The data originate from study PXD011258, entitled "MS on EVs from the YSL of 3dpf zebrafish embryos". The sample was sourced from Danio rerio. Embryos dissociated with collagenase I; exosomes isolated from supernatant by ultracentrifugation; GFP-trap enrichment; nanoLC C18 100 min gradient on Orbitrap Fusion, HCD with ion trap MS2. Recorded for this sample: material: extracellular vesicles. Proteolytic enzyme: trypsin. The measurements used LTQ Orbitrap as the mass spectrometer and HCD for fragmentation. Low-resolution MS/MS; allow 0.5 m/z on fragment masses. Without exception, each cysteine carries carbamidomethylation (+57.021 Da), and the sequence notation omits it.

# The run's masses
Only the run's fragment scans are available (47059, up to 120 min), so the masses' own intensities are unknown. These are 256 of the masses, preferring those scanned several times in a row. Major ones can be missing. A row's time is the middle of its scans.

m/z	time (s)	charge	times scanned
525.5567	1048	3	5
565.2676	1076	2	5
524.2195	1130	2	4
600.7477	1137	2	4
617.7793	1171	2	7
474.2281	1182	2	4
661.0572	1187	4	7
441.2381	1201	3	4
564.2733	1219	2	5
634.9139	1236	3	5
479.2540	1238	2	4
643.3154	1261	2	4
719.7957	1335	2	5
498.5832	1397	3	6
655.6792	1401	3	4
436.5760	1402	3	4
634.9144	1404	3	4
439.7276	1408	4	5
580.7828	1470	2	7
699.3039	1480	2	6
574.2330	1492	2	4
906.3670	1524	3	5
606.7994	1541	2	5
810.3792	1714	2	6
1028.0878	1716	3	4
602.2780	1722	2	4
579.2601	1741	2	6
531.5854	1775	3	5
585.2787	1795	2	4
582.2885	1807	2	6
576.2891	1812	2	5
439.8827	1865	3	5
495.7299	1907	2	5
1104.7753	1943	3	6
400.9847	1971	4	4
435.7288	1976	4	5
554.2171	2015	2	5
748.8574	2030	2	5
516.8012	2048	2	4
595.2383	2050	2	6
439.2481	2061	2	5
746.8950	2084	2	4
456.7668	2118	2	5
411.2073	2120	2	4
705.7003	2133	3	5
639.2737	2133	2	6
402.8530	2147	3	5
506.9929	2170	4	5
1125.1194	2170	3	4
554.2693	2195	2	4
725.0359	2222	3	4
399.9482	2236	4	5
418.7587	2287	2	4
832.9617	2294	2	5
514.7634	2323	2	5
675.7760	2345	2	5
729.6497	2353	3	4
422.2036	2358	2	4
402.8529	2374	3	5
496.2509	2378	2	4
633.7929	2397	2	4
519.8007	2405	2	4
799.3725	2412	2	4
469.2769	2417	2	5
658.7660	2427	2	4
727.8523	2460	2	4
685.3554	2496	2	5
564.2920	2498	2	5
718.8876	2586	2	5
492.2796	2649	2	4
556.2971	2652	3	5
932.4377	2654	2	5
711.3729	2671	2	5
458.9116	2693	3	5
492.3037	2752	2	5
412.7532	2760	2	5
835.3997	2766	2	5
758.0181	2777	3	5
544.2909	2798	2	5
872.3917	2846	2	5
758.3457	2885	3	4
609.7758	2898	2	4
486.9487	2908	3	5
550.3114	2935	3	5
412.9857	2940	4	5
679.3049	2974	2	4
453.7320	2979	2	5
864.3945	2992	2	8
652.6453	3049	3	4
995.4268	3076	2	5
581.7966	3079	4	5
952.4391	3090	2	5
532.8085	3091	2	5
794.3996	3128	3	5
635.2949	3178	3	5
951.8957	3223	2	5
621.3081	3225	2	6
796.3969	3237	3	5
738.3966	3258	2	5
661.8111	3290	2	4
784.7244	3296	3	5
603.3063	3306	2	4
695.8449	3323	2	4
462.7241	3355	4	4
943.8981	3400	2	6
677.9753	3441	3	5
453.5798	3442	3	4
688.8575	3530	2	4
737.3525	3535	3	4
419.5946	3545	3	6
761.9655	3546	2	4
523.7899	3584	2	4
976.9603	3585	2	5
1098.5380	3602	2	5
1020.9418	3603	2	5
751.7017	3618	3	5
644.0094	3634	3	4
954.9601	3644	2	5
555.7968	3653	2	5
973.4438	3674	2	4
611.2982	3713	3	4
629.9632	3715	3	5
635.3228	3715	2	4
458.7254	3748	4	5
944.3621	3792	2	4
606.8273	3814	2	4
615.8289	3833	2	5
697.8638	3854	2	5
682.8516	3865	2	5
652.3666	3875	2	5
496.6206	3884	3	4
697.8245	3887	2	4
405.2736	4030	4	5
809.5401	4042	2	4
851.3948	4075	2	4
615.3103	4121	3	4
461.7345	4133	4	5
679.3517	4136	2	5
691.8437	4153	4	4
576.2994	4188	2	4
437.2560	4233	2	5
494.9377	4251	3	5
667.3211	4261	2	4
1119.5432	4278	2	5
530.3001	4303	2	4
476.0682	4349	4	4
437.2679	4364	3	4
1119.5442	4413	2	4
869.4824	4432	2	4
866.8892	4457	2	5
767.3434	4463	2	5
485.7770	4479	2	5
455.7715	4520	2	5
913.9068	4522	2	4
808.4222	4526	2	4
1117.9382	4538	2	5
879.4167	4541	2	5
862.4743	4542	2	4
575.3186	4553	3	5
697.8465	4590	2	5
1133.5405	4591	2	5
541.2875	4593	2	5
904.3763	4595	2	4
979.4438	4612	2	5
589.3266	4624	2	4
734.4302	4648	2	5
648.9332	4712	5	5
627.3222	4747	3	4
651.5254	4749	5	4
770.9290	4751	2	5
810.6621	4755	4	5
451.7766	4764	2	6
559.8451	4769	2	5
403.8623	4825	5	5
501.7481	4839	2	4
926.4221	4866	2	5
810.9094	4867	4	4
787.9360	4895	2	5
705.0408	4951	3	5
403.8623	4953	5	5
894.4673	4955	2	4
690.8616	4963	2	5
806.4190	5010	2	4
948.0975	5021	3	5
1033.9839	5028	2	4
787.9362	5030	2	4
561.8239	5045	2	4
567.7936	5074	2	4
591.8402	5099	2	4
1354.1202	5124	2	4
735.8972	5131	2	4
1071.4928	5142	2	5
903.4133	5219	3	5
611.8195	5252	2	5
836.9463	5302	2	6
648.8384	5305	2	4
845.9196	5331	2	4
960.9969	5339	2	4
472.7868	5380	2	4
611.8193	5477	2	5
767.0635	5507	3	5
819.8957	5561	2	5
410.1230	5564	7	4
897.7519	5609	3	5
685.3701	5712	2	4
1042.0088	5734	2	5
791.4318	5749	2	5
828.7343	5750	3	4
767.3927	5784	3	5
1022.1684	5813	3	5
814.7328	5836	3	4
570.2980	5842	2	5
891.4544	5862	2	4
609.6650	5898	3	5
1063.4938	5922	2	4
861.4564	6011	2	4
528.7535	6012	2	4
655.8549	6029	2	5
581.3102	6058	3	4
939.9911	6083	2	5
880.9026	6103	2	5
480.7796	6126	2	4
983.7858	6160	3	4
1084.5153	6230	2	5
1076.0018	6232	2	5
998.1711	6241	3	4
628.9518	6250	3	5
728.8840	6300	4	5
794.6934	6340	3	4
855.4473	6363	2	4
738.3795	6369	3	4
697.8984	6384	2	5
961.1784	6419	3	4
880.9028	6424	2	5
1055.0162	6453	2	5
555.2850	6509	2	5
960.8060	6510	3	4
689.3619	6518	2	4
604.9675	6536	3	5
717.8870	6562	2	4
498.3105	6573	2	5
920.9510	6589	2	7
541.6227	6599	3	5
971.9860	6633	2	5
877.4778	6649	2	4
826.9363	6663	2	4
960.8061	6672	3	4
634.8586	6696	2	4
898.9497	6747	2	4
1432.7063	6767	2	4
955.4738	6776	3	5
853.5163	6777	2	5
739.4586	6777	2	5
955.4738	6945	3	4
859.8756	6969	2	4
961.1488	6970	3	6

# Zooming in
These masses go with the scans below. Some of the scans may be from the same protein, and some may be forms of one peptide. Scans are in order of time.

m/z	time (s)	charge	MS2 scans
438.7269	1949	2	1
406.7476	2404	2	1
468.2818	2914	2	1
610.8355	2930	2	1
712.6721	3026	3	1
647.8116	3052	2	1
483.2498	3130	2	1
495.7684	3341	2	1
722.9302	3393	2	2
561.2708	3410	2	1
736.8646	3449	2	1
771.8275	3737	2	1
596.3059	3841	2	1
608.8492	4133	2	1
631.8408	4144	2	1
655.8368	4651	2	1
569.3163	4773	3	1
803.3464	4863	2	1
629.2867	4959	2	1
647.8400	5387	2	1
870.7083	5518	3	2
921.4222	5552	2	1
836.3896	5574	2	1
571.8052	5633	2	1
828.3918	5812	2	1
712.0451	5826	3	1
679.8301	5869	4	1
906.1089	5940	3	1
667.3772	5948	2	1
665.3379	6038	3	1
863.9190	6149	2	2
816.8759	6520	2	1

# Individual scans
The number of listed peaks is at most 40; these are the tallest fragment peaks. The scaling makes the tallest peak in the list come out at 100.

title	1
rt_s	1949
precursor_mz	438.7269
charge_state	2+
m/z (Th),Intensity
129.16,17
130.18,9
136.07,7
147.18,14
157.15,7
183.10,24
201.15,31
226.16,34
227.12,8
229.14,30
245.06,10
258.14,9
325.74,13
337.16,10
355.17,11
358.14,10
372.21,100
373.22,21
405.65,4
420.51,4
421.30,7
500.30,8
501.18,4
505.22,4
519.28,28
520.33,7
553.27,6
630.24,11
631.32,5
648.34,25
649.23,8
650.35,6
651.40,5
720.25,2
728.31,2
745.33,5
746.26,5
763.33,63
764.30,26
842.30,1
ID: LDEFPQK, near certain
Protein: Apolipoprotein B-100 (apoba, A0A8N7T7N7)
Assigned peaks: {"129.16": "y1-18", "147.18": "y1", "201.15": "a2", "229.14": "b2", "258.14": "y2-17", "355.17": "y3-17", "358.14": "b3", "372.21": "y3", "373.22": "y3 13C", "505.22": "b4", "519.28": "y4", "520.33": "y4 13C", "630.24": "y5-18", "648.34": "y5", "649.23": "y5 13C", "745.33": "y6-18", "746.26": "y6-17", "763.33": "y6", "764.30": "y6 13C"}

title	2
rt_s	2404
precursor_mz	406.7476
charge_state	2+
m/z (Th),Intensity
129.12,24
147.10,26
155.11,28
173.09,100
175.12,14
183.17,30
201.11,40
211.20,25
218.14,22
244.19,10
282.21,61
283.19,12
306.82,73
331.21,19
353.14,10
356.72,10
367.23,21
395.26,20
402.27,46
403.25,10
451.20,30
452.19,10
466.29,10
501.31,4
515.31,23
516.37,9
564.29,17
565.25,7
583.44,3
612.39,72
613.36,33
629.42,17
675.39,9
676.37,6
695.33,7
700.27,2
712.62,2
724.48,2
ID: AEPLAIAK, near certain
Protein: Apolipoprotein B-100 (apoba, A0A8N7T7N7)
Assigned peaks: {"129.12": "y1-18", "147.10": "y1", "173.09": "a2", "183.17": "b2-18", "201.11": "b2", "218.14": "y2", "306.82": "y6(2+)", "331.21": "y3", "402.27": "y4", "403.25": "y4 13C", "515.31": "y5", "516.37": "y5 13C", "612.39": "y6", "613.36": "y6 13C", "724.48": "y7-17"}

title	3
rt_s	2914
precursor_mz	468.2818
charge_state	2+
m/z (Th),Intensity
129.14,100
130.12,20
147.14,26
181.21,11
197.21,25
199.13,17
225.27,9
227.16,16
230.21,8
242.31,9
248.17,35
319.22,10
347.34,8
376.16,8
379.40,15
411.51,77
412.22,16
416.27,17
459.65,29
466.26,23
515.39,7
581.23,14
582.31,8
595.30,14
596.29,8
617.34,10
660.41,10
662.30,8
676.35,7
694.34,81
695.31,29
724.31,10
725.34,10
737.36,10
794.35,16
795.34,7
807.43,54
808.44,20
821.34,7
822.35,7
ID: KIIDFATK, near certain
Protein: Apolipoprotein B-100 (apoba, A0A8N7T7N7)
Assigned peaks: {"129.14": "y1-18", "147.14": "y1", "230.21": "y2-18", "248.17": "y2", "319.22": "y3", "466.26": "y4", "581.23": "y5", "617.34": "b5", "660.41": "a6", "676.35": "y6-18", "694.34": "y6", "695.31": "y6 13C", "807.43": "y7", "808.44": "y7 13C"}

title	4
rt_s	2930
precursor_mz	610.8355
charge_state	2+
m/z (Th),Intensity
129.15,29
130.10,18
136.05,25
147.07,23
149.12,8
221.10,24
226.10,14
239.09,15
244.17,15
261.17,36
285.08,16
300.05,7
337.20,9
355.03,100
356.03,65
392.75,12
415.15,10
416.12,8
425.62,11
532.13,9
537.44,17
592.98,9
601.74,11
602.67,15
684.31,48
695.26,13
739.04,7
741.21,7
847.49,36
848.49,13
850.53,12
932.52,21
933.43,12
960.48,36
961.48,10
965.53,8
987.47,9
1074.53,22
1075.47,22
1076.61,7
ID: VRDVVDYINK, near certain
Protein: Apolipoprotein B-100 (apoba, A0A8N7T7N7)
Assigned peaks: {"129.15": "y1-18", "136.05": "immonium Y", "147.07": "y1", "239.09": "b2-17", "244.17": "y2-17", "261.17": "y2", "537.44": "y4", "601.74": "precursor-18(2+)", "684.31": "b6", "847.49": "b7", "848.49": "b7 13C", "850.53": "y7", "932.52": "a8", "960.48": "b8", "961.48": "b8 13C", "965.53": "y8", "1074.53": "b9"}

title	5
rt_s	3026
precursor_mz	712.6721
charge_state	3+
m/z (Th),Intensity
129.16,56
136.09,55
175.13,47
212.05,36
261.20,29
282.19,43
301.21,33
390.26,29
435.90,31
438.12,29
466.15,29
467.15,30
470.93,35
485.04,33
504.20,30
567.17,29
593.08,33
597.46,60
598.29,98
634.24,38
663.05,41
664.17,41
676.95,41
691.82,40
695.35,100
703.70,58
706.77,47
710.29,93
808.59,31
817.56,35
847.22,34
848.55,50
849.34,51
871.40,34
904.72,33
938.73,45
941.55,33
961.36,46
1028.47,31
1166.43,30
ID: ASAVHMLPN(deam)GESAETHIENK, likely
Protein: Apolipoprotein B-100 (apoba, A0A8N7T7N7), if the peptide is right
Assigned peaks: {"129.16": "y1-18", "261.20": "y2", "390.26": "y3", "435.90": "y7(2+)", "438.12": "y12-18(3+) or a5", "466.15": "b5", "598.29": "b12(2+)", "634.24": "b13(2+)", "664.17": "b19(3+)", "706.77": "precursor-18(3+)", "710.29": "b7", "817.56": "b16(2+)", "904.72": "y16(2+)", "938.73": "b18(2+)", "941.55": "y8", "1028.47": "y9"}

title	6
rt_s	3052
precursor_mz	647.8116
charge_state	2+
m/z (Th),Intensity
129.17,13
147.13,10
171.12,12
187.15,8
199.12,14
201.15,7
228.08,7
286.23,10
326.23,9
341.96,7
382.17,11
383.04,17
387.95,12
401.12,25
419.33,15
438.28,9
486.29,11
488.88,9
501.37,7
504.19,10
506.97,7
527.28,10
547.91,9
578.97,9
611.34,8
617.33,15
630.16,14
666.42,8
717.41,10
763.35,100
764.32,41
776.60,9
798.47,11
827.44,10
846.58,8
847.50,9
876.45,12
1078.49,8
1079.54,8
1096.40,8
ID: ESSDIPLDYQK, near certain
Protein: Apolipoprotein B-100 (apoba, A0A8N7T7N7)
Assigned peaks: {"129.17": "y1-18", "147.13": "y1", "199.12": "b2-18", "286.23": "b3-18", "382.17": "y6(2+)", "401.12": "b4-18", "419.33": "b4", "438.28": "y3", "611.34": "b6-18", "666.42": "y5", "763.35": "y6", "764.32": "y6 13C", "876.45": "y7", "1078.49": "y9"}

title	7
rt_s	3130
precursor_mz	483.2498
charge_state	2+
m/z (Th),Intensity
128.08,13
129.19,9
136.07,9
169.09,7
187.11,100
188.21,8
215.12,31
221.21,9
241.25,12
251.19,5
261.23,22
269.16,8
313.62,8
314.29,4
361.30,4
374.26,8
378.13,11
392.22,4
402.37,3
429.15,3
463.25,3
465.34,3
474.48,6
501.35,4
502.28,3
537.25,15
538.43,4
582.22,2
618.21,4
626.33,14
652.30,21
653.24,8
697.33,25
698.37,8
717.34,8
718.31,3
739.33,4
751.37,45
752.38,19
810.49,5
Relative to scan 4, this peptide measures about 255.17 Da lighter. Recurring here: scan 4's y2 and y4. Shifted by that mass: that scan's b6 to 429.15 (b4 here).
ID: DVVDYINK, near certain
Protein: Apolipoprotein B-100 (apoba, A0A8N7T7N7)
Assigned peaks: {"136.07": "immonium Y", "187.11": "a2", "215.12": "b2", "261.23": "y2", "269.16": "y4(2+)", "314.29": "b3", "374.26": "y3", "429.15": "b4", "537.25": "y4", "538.43": "y4 13C", "652.30": "y5", "653.24": "y5 13C", "751.37": "y6", "752.38": "y6 13C"}

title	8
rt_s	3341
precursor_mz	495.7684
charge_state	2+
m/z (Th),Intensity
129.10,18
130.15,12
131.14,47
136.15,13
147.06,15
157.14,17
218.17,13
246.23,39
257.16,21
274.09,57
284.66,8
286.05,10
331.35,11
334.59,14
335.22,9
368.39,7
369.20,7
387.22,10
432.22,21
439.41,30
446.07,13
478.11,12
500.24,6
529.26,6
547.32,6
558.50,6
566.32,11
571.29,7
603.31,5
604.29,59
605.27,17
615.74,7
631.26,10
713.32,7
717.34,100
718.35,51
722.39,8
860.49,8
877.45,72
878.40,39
ID: ICLGDTLAK, near certain
Protein: Cytochrome P450 2AA9 (cyp2aa9, A0PGL8)
Assigned peaks: {"129.10": "y1-18", "147.06": "y1", "218.17": "y2", "246.23": "a2", "274.09": "b2", "331.35": "y3", "369.20": "b3-18", "387.22": "b3", "432.22": "y4", "439.41": "y8(2+)", "529.26": "y5-18", "547.32": "y5", "604.29": "y6", "605.27": "y6 13C", "717.34": "y7", "718.35": "y7 13C", "860.49": "y8-17", "877.45": "y8", "878.40": "y8 13C"}

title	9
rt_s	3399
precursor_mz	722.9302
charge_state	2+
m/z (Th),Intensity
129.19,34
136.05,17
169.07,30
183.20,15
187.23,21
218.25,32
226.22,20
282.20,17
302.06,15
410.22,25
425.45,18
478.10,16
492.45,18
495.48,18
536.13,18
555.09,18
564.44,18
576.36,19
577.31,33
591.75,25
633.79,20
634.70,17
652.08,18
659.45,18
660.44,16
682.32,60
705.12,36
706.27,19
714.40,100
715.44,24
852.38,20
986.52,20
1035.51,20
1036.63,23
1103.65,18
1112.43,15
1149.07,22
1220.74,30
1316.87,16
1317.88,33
ID: KPAIVLNTYQVAK, near certain
Protein: Cytochrome P450 2AA9 (cyp2aa9, A0PGL8)
Assigned peaks: {"129.19": "y1-18", "136.05": "immonium Y", "218.25": "y2", "226.22": "b2", "410.22": "b4", "492.45": "b5-17", "714.40": "precursor-18(2+)", "1035.51": "y9", "1316.87": "y12"}

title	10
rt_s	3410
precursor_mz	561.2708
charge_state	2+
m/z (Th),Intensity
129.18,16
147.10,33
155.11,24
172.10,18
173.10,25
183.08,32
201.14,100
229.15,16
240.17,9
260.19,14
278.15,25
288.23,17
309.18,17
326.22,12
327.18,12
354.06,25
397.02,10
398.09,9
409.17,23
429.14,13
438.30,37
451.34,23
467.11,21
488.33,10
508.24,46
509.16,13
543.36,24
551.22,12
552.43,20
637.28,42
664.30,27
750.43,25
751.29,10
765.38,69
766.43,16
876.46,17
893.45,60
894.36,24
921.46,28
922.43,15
ID: EAGNLEVMMK, near certain
Protein: Apolipoprotein B-100 (apoba, A0A8N7T7N7)
Assigned peaks: {"129.18": "y1-18", "147.10": "y1", "173.10": "a2", "183.08": "b2-18", "201.14": "b2", "240.17": "b3-18", "260.19": "y2-18", "278.15": "y2", "354.06": "b4-18", "409.17": "y3", "508.24": "y4", "509.16": "y4 13C", "552.43": "precursor-18(2+)", "637.28": "y5", "750.43": "y6", "751.29": "y6 13C", "921.46": "y8", "922.43": "y8 13C"}

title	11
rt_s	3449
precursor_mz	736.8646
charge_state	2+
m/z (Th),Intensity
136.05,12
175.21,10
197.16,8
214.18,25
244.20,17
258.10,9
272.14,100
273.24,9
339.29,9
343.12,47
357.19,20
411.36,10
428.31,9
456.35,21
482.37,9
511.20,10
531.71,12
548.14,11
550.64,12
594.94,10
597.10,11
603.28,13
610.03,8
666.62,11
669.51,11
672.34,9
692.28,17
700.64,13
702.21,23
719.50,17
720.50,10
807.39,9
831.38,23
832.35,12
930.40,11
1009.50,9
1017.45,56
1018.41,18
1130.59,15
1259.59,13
ID: VNEISVEVDTDPR, near certain
Protein: Multifunctional protein CAD (cad, A0A8M3AL15)
Assigned peaks: {"175.21": "y1", "197.16": "b2-17", "214.18": "b2", "272.14": "y2", "343.12": "b3", "428.31": "a4", "456.35": "b4", "603.28": "y5", "702.21": "y6", "831.38": "y7", "832.35": "y7 13C", "930.40": "y8", "1017.45": "y9", "1018.41": "y9 13C", "1130.59": "y10", "1259.59": "y11"}

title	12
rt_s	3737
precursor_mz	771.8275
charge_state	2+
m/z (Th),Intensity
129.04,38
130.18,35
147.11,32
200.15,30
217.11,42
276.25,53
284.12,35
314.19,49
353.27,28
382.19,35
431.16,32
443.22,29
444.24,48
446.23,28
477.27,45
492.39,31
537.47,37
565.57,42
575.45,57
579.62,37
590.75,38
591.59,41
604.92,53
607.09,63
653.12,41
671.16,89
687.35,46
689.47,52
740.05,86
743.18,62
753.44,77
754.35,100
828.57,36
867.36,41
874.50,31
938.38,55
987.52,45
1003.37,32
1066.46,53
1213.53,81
ID: DTIM(ox)QAM(ox)EEWEK, near certain
Protein: Apolipoprotein B-100 (apoba, A0A8N7T7N7)
Assigned peaks: {"129.04": "y1-18", "147.11": "y1", "200.15": "b2-17", "217.11": "b2", "276.25": "y2", "477.27": "b4", "867.36": "y6", "938.38": "y7", "1066.46": "y8", "1213.53": "y9"}

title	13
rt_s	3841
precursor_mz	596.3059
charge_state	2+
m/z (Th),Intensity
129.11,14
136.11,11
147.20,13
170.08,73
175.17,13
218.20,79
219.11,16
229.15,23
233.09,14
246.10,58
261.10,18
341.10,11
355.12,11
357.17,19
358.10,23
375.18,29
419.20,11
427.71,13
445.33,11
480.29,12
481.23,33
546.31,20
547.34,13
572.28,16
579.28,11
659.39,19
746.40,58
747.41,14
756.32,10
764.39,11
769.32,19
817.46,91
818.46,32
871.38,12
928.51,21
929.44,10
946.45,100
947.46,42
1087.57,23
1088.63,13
ID: NMEASLTNLAK, near certain
Protein: Apolipoprotein B-100 (apoba, A0A8N7T7N7)
Assigned peaks: {"129.11": "y1-18", "147.20": "y1", "218.20": "y2", "229.15": "b2-17", "246.10": "b2", "357.17": "b3-18", "358.10": "b3-17", "375.18": "b3", "445.33": "y4", "546.31": "y5", "659.39": "y6", "746.40": "y7", "817.46": "y8", "818.46": "y8 13C", "928.51": "y9-18", "929.44": "y9-18 13C", "946.45": "y9", "947.46": "y9 13C"}

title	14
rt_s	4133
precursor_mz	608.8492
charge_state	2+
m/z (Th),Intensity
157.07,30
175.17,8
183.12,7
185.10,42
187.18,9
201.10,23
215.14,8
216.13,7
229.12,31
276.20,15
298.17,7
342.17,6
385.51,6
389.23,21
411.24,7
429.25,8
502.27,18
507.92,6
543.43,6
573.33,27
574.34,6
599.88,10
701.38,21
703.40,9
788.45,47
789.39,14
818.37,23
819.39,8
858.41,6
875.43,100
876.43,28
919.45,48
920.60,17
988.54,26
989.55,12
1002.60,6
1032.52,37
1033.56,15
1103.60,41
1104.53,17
ID: LDISSQAIITR, near certain
Protein: Apolipoprotein B-100 (apoba, A0A8N7T7N7)
Assigned peaks: {"157.07": "y1-18", "175.17": "y1", "201.10": "a2", "229.12": "b2", "276.20": "y2", "342.17": "b3", "389.23": "y3", "411.24": "b4-18", "429.25": "b4", "502.27": "y4", "543.43": "y10-18(2+)", "573.33": "y5", "574.34": "y5 13C", "599.88": "precursor-18(2+)", "701.38": "y6", "788.45": "y7", "789.39": "y7 13C", "858.41": "y8-17", "875.43": "y8", "876.43": "y8 13C", "988.54": "y9", "989.55": "y9 13C", "1103.60": "y10", "1104.53": "y10 13C"}

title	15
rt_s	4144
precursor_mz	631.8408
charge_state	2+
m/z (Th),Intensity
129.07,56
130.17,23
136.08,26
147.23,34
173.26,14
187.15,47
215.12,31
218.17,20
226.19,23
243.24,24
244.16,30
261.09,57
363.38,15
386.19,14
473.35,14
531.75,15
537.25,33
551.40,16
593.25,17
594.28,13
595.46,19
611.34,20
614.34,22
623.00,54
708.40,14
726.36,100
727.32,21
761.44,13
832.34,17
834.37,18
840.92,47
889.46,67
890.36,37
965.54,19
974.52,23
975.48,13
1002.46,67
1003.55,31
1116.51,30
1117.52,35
Compared with scan 4, this peptide measures about 42.01 Da heavier. Shared peaks include scan 4's y1, y2, y4 and y8. Shifted by that mass: scan 4's b6 to 726.36, b7 to 889.46, b8 to 1002.46, b9 to 1116.51.
ID: (ac)-VRDVVDYINK, toss-up
Protein: Apolipoprotein B-100 (apoba, A0A8N7T7N7), if the peptide is right
Assigned peaks: {"129.07": "y1-18", "136.08": "immonium Y", "147.23": "y1", "261.09": "y2", "537.25": "y4", "593.25": "b5-18", "611.34": "b5", "623.00": "precursor-18(2+)", "708.40": "b6-18", "726.36": "b6", "727.32": "b6 13C", "832.34": "y7-18", "889.46": "b7", "890.36": "b7 13C", "965.54": "y8", "974.52": "a8", "1002.46": "b8", "1003.55": "b8 13C", "1116.51": "b9"}

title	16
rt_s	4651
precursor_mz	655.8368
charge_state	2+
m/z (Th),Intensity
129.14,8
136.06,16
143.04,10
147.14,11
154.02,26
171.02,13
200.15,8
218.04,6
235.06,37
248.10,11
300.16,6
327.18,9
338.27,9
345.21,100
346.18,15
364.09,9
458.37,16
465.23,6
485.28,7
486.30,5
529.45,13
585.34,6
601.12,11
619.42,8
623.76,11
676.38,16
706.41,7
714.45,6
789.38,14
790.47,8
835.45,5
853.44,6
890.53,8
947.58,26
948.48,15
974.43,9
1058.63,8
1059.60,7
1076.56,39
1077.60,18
ID: SM(ox)EGTLFAIPTK, near certain
Protein: Apolipoprotein B-100 (apoba, A0A8N7T7N7)
Assigned peaks: {"129.14": "y1-18", "147.14": "y1", "218.04": "b2-17", "235.06": "b2", "248.10": "y2", "327.18": "y3-18", "345.21": "y3", "364.09": "b3", "458.37": "y4", "465.23": "y9-18(2+)", "529.45": "y5", "676.38": "y6", "789.38": "y7", "790.47": "y7 13C", "835.45": "b8-18", "853.44": "b8", "890.53": "y8", "947.58": "y9", "1058.63": "y10-18", "1076.56": "y10", "1077.60": "y10 13C"}

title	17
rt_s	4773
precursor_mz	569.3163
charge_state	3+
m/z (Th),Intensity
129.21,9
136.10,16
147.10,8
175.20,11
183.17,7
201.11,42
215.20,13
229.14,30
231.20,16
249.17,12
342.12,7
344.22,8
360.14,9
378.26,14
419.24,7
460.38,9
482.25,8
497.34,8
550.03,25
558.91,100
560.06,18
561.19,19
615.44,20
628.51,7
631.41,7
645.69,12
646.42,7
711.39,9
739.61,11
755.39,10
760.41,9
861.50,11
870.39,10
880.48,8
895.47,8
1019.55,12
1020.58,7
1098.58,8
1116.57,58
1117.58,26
ID: VEFTLPGTTEVISGKK, near certain
Protein: Apolipoprotein B-100 (apoba, A0A8N7T7N7)
Assigned peaks: {"147.10": "y1", "201.11": "a2", "229.14": "b2", "344.22": "b6(2+)", "419.24": "y4", "482.25": "y9(2+)", "550.03": "y11-18(2+)", "558.91": "y11(2+)", "615.44": "y12(2+)", "631.41": "y6", "739.61": "y14(2+)", "760.41": "y7", "861.50": "y8", "1019.55": "y10", "1020.58": "y10 13C", "1098.58": "y11-18", "1116.57": "y11", "1117.58": "y11 13C"}

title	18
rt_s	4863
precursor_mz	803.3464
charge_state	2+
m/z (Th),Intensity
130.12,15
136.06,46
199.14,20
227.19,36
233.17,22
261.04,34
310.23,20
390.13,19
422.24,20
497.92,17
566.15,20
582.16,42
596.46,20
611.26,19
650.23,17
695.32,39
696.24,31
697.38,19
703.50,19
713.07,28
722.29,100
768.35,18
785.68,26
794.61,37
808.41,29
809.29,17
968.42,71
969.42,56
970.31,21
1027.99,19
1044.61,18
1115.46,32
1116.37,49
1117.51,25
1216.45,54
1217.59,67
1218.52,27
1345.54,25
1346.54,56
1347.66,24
ID: YPETFCIICCSR, near certain
Protein: Cytochrome P450 2AA9 (cyp2aa9, A0PGL8)
Assigned peaks: {"233.17": "a2", "261.04": "b2", "390.13": "b3", "422.24": "y3", "582.16": "y4", "695.32": "y5", "722.29": "y11(2+)", "794.61": "precursor-18(2+)", "808.41": "y6", "809.29": "y6 13C", "968.42": "y7", "1115.46": "y8", "1216.45": "y9", "1345.54": "y10"}

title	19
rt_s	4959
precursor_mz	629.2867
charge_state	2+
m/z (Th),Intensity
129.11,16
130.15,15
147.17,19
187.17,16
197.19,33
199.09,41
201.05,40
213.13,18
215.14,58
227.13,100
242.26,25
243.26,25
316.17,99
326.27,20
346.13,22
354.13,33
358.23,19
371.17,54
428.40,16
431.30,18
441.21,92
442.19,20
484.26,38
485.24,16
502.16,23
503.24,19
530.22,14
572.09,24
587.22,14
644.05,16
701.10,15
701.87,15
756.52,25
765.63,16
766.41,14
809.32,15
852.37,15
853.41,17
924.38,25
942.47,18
ID: QIEMPEVDPEA, near certain
Protein: Apolipoprotein B-100 (apoba, A0A8N7T7N7)
Assigned peaks: {"242.26": "b2", "316.17": "y3", "354.13": "b3-17", "371.17": "b3", "431.30": "y4", "484.26": "b4-18", "502.16": "b4", "530.22": "y5", "756.52": "y7", "809.32": "b7-18", "924.38": "b8-18", "942.47": "b8"}

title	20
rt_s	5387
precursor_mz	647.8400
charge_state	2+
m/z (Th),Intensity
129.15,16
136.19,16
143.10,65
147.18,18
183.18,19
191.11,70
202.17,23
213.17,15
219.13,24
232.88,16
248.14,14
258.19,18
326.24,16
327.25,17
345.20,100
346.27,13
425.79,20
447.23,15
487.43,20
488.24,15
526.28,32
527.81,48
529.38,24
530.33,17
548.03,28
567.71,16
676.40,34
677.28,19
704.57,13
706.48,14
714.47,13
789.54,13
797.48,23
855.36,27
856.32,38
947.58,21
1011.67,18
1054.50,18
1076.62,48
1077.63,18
Compared with scan 16, this peptide measures about 15.99 Da lighter. The peaks in common include scan 16's y1, y2, y3, y5, y6, y7, y9 and y10. Shifted by that mass: scan 16's b2 to 219.13.
ID: SMEGTLFAIPTK, near certain
Protein: Apolipoprotein B-100 (apoba, A0A8N7T7N7)
Assigned peaks: {"129.15": "y1-18", "147.18": "y1", "191.11": "a2", "219.13": "b2", "248.14": "y2", "327.25": "y3-18", "345.20": "y3", "529.38": "y5", "676.40": "y6", "677.28": "y6 13C", "789.54": "y7", "947.58": "y9", "1076.62": "y10", "1077.63": "y10 13C"}

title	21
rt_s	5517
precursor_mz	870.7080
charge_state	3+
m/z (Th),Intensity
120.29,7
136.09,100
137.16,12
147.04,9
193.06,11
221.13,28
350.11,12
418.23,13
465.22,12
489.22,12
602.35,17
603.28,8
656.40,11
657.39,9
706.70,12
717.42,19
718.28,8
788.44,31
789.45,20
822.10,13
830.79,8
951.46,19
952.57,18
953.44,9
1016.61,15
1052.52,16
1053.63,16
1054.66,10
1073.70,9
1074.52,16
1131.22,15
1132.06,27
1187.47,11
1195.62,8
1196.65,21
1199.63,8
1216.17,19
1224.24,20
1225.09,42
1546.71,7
ID: YGEDDSFNHGCEFTYADLAGTIK, near certain
Protein: Apolipoprotein B-100 (apoba, A0A8N7T7N7)
Assigned peaks: {"120.29": "immonium F", "136.09": "immonium Y", "147.04": "y1", "193.06": "a2", "221.13": "b2", "350.11": "b3", "418.23": "y4", "465.22": "b4", "489.22": "y5", "602.35": "y6", "603.28": "y6 13C", "706.70": "b12(2+)", "717.42": "y7", "718.28": "y7 13C", "788.44": "y8", "789.45": "y8 13C", "830.79": "b14(2+)", "951.46": "y9", "1052.52": "y10", "1073.70": "y19(2+)", "1131.22": "y20(2+)", "1195.62": "y21(2+)", "1199.63": "y11", "1224.24": "y22(2+)"}

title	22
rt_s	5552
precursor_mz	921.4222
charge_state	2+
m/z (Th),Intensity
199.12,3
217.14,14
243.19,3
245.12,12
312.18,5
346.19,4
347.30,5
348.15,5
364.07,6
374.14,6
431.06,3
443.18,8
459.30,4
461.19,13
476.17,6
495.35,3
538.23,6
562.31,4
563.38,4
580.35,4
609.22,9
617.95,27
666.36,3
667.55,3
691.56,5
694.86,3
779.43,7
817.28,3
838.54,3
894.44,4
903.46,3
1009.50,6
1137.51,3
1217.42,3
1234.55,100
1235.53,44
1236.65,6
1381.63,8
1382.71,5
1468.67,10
ID: MLESFPQDDLQEFSR, near certain
Protein: Apolipoprotein B-100 (apoba, A0A8N7T7N7)
Assigned peaks: {"217.14": "a2", "245.12": "b2", "346.19": "a3", "374.14": "b3", "443.18": "b4-18", "461.19": "b4", "538.23": "y4", "580.35": "a5", "609.22": "y10-18(2+) or y10-17(2+)", "617.95": "y10(2+)", "666.36": "y5", "691.56": "y11(2+)", "779.43": "y6", "894.44": "y7", "1009.50": "y8", "1137.51": "y9", "1234.55": "y10", "1235.53": "y10 13C", "1381.63": "y11", "1382.71": "y11 13C", "1468.67": "y12"}

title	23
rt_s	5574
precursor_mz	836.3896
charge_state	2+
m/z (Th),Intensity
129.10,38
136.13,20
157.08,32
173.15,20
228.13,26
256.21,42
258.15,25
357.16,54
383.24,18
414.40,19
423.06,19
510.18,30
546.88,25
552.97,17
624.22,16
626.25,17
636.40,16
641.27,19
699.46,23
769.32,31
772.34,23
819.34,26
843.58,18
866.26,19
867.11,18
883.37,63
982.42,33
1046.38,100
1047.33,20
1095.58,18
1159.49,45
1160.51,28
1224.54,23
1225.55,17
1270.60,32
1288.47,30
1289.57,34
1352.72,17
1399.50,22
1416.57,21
ID: GVVQELYNQMSM(ox)EK, near certain
Protein: Apolipoprotein B-100 (apoba, A0A8N7T7N7)
Assigned peaks: {"129.10": "a2", "136.13": "immonium Y", "157.08": "b2", "228.13": "a3", "256.21": "b3", "258.15": "y2-18", "423.06": "y3", "510.18": "y4", "624.22": "y5-17", "626.25": "b6", "641.27": "y5", "769.32": "y6", "772.34": "b7-17", "866.26": "y7-17", "883.37": "y7", "1046.38": "y8", "1047.33": "y8 13C", "1159.49": "y9", "1160.51": "y9 13C", "1288.47": "y10", "1399.50": "y11-17", "1416.57": "y11"}

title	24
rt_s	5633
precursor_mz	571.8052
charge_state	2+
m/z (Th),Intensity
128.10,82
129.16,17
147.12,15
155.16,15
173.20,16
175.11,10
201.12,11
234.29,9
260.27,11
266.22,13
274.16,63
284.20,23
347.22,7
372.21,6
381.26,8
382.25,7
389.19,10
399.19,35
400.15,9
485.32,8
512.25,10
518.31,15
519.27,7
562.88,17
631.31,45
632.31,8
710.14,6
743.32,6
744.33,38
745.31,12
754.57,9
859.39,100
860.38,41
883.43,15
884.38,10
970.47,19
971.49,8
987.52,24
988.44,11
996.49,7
ID: (ac)-IQDIIEDVR, very likely
Protein: Apolipoprotein B-100 (apoba, A0A8N7T7N7)
Assigned peaks: {"128.10": "a1", "175.11": "y1", "266.22": "b2-18", "274.16": "y2", "284.20": "b2", "372.21": "y3-17", "381.26": "b3-18", "389.19": "y3", "399.19": "b3", "400.15": "b3 13C", "485.32": "y8-18(2+)", "512.25": "b4", "518.31": "y4", "519.27": "y4 13C", "562.88": "precursor-18(2+)", "631.31": "y5", "632.31": "y5 13C", "744.33": "y6", "745.31": "y6 13C", "859.39": "y7", "860.38": "y7 13C", "970.47": "y8-17", "971.49": "y8-17 13C", "987.52": "y8", "988.44": "y8 13C"}

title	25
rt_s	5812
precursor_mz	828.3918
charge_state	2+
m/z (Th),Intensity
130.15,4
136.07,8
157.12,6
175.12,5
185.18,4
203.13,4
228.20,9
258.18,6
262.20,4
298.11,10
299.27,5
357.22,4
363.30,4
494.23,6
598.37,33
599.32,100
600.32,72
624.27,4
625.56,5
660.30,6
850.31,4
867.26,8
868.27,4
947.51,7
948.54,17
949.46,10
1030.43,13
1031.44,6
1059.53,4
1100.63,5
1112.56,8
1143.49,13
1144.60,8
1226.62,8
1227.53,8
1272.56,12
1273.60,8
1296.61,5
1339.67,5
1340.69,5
Relative to scan 23, this peptide measures about 16.00 Da lighter. The peaks in common include that scan's b2. Shifted by that mass: scan 23's y4 to 494.23, y7 to 867.26, y8 to 1030.43, y9 to 1143.49, y10 to 1272.56.
ID: GVVQELYNQMSMEK, near certain
Protein: Apolipoprotein B-100 (apoba, A0A8N7T7N7)
Assigned peaks: {"130.15": "y1-17", "136.07": "immonium Y", "157.12": "b2", "228.20": "a3", "258.18": "y2-18", "494.23": "y4", "598.37": "a6", "850.31": "y7-17", "867.26": "y7", "868.27": "y7 13C", "1030.43": "y8", "1143.49": "y9", "1272.56": "y10", "1273.60": "y10 13C"}

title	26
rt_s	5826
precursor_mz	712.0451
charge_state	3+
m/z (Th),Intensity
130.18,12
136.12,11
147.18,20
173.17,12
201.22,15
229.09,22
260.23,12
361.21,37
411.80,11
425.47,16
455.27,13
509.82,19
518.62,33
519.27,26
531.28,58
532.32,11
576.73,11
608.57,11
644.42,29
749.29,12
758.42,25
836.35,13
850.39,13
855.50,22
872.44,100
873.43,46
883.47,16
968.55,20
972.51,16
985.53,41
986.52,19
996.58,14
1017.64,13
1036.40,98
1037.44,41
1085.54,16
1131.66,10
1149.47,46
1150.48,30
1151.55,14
ID: VTTHM(ox)YTADLINNIGITLK, near certain
Protein: Apolipoprotein B-100 (apoba, A0A8N7T7N7)
Assigned peaks: {"136.12": "immonium Y", "147.18": "y1", "173.17": "a2", "201.22": "b2", "260.23": "y2", "361.21": "y3", "509.82": "b9-18(2+)", "518.62": "b9(2+)", "531.28": "y5", "532.32": "y5 13C", "644.42": "y6", "749.29": "b6", "758.42": "y7", "850.39": "b7", "855.50": "y8-17", "872.44": "y8", "873.43": "y8 13C", "968.55": "y9-17", "985.53": "y9", "986.52": "y9 13C", "1036.40": "b9", "1037.44": "b9 13C", "1149.47": "b10", "1150.48": "b10 13C"}

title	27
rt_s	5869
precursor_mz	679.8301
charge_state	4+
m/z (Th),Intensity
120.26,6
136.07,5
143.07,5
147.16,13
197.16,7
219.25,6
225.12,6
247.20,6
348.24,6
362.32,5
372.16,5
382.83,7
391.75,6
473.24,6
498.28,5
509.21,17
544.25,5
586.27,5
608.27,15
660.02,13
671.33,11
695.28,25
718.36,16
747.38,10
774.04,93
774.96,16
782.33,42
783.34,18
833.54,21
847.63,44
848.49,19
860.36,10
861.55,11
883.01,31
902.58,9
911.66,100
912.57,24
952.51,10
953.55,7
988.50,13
ID: VFDSHISNRFDLDFAGLSSVM(ox)NTK, near certain
Protein: Apolipoprotein B-100 (apoba, A0A8N7T7N7)
Assigned peaks: {"147.16": "y1", "219.25": "a2", "225.12": "b4(2+)", "247.20": "b2", "348.24": "y6(2+)", "391.75": "y7(2+)", "509.21": "y4", "586.27": "b5", "608.27": "y5", "660.02": "b11(2+)", "671.33": "a6", "695.28": "y6", "774.04": "b13(2+)", "782.33": "y7", "783.34": "y7 13C", "847.63": "b14(2+)", "883.01": "b15(2+)", "902.58": "b16-18(2+)", "911.66": "b16(2+)", "952.51": "y9", "953.55": "y9 13C"}

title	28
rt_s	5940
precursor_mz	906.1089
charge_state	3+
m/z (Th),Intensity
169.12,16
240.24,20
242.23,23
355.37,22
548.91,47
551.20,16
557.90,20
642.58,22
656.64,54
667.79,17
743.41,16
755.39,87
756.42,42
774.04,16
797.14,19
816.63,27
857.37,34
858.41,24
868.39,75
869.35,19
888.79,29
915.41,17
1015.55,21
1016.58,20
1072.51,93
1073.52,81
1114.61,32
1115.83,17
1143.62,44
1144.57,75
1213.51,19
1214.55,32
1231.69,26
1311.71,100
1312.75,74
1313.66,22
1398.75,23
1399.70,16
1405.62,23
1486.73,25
ID: YASHNNGITSSVSSPAAGFIGFQFTR, very likely
Protein: Apolipoprotein B-100 (apoba, A0A8N7T7N7)
Assigned peaks: {"551.20": "y4", "557.90": "b11-18(2+)", "656.64": "y12(2+)", "743.41": "y14(2+)", "755.39": "y6", "756.42": "y6 13C", "857.37": "b8", "858.41": "b8 13C", "868.39": "y7", "869.35": "y7 13C", "1015.55": "y8", "1072.51": "y9", "1143.62": "y10", "1213.51": "b12-18", "1214.55": "y11", "1231.69": "b12", "1311.71": "y12", "1312.75": "y12 13C", "1398.75": "y13", "1399.70": "y13 13C", "1405.62": "b14"}

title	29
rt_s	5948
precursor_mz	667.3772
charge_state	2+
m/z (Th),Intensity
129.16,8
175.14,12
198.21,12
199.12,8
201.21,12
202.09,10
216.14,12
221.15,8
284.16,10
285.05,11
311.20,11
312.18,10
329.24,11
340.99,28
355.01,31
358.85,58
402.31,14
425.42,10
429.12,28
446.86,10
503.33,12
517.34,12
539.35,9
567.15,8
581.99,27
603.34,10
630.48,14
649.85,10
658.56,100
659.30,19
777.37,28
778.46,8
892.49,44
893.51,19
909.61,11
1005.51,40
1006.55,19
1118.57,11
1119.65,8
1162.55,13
ID: QSIIDFIDKVR, near certain
Protein: Apolipoprotein B-100 (apoba, A0A8N7T7N7)
Assigned peaks: {"175.14": "y1", "198.21": "b2-18", "216.14": "b2", "311.20": "b3-18", "329.24": "b3", "402.31": "y3", "446.86": "y7(2+)", "503.33": "y8(2+)", "517.34": "y4", "539.35": "b5-18", "603.34": "y10(2+)", "630.48": "y5", "658.56": "precursor-18(2+)", "777.37": "y6", "778.46": "y6 13C", "892.49": "y7", "893.51": "y7 13C", "1005.51": "y8", "1006.55": "y8 13C", "1118.57": "y9", "1119.65": "y9 13C"}

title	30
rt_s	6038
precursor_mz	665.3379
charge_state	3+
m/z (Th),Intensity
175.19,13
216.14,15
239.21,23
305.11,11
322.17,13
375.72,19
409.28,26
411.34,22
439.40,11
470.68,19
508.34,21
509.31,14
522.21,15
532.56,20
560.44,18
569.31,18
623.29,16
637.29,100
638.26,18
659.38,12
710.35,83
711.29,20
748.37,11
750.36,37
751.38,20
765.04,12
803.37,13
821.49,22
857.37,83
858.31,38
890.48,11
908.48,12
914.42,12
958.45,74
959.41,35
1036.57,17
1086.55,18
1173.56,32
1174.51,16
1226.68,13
ID: HTLGIDIASQTFSDVSFR, near certain
Protein: Apolipoprotein B-100 (apoba, A0A8N7T7N7)
Assigned peaks: {"175.19": "y1", "239.21": "b2", "305.11": "y2-17", "322.17": "y2", "375.72": "b7(2+)", "409.28": "y3 or b4", "411.34": "b8(2+)", "508.34": "y4", "522.21": "b5", "560.44": "b11-18(2+)", "569.31": "b11(2+)", "623.29": "y5", "637.29": "b6", "638.26": "b6 13C", "659.38": "precursor-18(3+)", "710.35": "y6", "711.29": "y6 13C", "750.36": "b7", "751.38": "b7 13C", "803.37": "b8-18", "821.49": "b8", "857.37": "y7", "858.31": "y7 13C", "890.48": "b9-18", "908.48": "b9", "958.45": "y8", "959.41": "y8 13C", "1036.57": "b10", "1086.55": "y9", "1173.56": "y10", "1174.51": "y10 13C"}

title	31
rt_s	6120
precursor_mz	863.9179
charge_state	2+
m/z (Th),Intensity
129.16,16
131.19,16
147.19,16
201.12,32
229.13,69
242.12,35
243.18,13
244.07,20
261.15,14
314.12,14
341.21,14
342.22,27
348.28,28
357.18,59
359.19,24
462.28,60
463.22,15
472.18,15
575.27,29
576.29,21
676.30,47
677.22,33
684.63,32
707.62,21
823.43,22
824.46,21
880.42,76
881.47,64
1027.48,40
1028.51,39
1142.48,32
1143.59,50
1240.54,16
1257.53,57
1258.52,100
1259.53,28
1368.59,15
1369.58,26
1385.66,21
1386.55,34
ID: IDLQDDFGFTLNSNK, near certain
Protein: Apolipoprotein B-100 (apoba, A0A8N7T7N7)
Assigned peaks: {"129.16": "y1-18", "147.19": "y1", "201.12": "a2", "229.13": "b2", "244.07": "y2-17", "261.15": "y2", "314.12": "a3", "342.22": "b3", "348.28": "y3", "462.28": "y4", "463.22": "y4 13C", "575.27": "y5", "676.30": "y6", "823.43": "y7", "880.42": "y8", "1027.48": "y9", "1142.48": "y10", "1240.54": "y11-17", "1257.53": "y11", "1368.59": "y12-17", "1385.66": "y12"}

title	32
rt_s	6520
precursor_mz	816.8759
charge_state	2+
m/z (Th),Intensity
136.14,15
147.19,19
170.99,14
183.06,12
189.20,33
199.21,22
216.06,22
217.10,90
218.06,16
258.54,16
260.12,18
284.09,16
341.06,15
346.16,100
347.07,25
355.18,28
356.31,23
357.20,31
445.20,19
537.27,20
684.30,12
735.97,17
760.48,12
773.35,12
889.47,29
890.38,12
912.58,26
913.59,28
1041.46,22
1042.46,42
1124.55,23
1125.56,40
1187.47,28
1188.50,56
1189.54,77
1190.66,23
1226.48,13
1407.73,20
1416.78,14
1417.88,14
ID: SEEVFEDLM(ox)NYLK, near certain
Protein: Apolipoprotein B-100 (apoba, A0A8N7T7N7)
Assigned peaks: {"136.14": "immonium Y", "147.19": "y1", "189.20": "a2", "199.21": "b2-18", "217.10": "b2", "260.12": "y2", "346.16": "b3", "445.20": "b4", "537.27": "y4", "684.30": "y5", "773.35": "y12(2+)", "912.58": "y7", "1041.46": "y8", "1188.50": "y9", "1416.78": "y11", "1417.88": "y11 13C"}

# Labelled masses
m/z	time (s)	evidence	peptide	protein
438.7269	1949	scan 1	LDEFPQK	apoba
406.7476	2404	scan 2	AEPLAIAK	apoba
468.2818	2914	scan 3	KIIDFATK	apoba
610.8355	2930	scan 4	VRDVVDYINK	apoba
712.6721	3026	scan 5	ASAVHMLPN(deam)GESAETHIENK (uncertain)	apoba, if the peptide is right
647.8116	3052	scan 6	ESSDIPLDYQK	apoba
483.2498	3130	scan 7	DVVDYINK	apoba
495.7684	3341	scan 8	ICLGDTLAK	cyp2aa9
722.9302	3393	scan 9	KPAIVLNTYQVAK	cyp2aa9
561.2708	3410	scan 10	EAGNLEVMMK	apoba
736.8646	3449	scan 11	VNEISVEVDTDPR	cad
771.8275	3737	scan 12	DTIM(ox)QAM(ox)EEWEK	apoba
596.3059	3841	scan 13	NMEASLTNLAK	apoba
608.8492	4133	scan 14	LDISSQAIITR	apoba
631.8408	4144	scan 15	(ac)-VRDVVDYINK (uncertain)	apoba, if the peptide is right
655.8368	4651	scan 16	SM(ox)EGTLFAIPTK	apoba
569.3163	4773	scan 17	VEFTLPGTTEVISGKK	apoba
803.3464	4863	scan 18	YPETFCIICCSR	cyp2aa9
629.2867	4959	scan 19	QIEMPEVDPEA	apoba
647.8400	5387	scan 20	SMEGTLFAIPTK	apoba
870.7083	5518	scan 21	YGEDDSFNHGCEFTYADLAGTIK	apoba
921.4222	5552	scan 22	MLESFPQDDLQEFSR	apoba
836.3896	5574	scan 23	GVVQELYNQMSM(ox)EK	apoba
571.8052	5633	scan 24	(ac)-IQDIIEDVR	apoba
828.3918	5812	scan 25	GVVQELYNQMSMEK	apoba
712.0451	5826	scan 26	VTTHM(ox)YTADLINNIGITLK	apoba
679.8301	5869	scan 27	VFDSHISNRFDLDFAGLSSVM(ox)NTK	apoba
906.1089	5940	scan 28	YASHNNGITSSVSSPAAGFIGFQFTR	apoba
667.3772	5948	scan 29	QSIIDFIDKVR	apoba
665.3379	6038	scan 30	HTLGIDIASQTFSDVSFR	apoba
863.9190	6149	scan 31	IDLQDDFGFTLNSNK	apoba
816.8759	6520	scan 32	SEEVFEDLM(ox)NYLK	apoba

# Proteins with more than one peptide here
- Scans 1, 2, 3, 4, 6, 7, 10, 12, 13, 14, 16, 17, 19, 20, 21, 22, 23, 24, 25, 26, 27, 28, 29, 30, 31 and 32: 24 peptides of Apolipoprotein B-100 (apoba, A0A8N7T7N7). These scans cover residues 1798-1820, 1827-1850, 1903-1910, 1991-2001, 2065-2071, 2120-2127, 2393-2402, 2463-2471, 2599-2620, 2790-2808, 2828-2838, 3008-3022, 3360-3370, 3657-3668, 3952-3995, 4124-4138, 4222-4237, 4251-4262, 4265-4277, 4308-4317 and 4338-4351 of its 4416 residues. Scans 5 and 15 may belong here too.
- Scans 8, 9 and 18: 3 peptides of Cytochrome P450 2AA9 (cyp2aa9, A0PGL8). These scans cover residues 80-92, 440-448 and 484-495 of its 499 residues.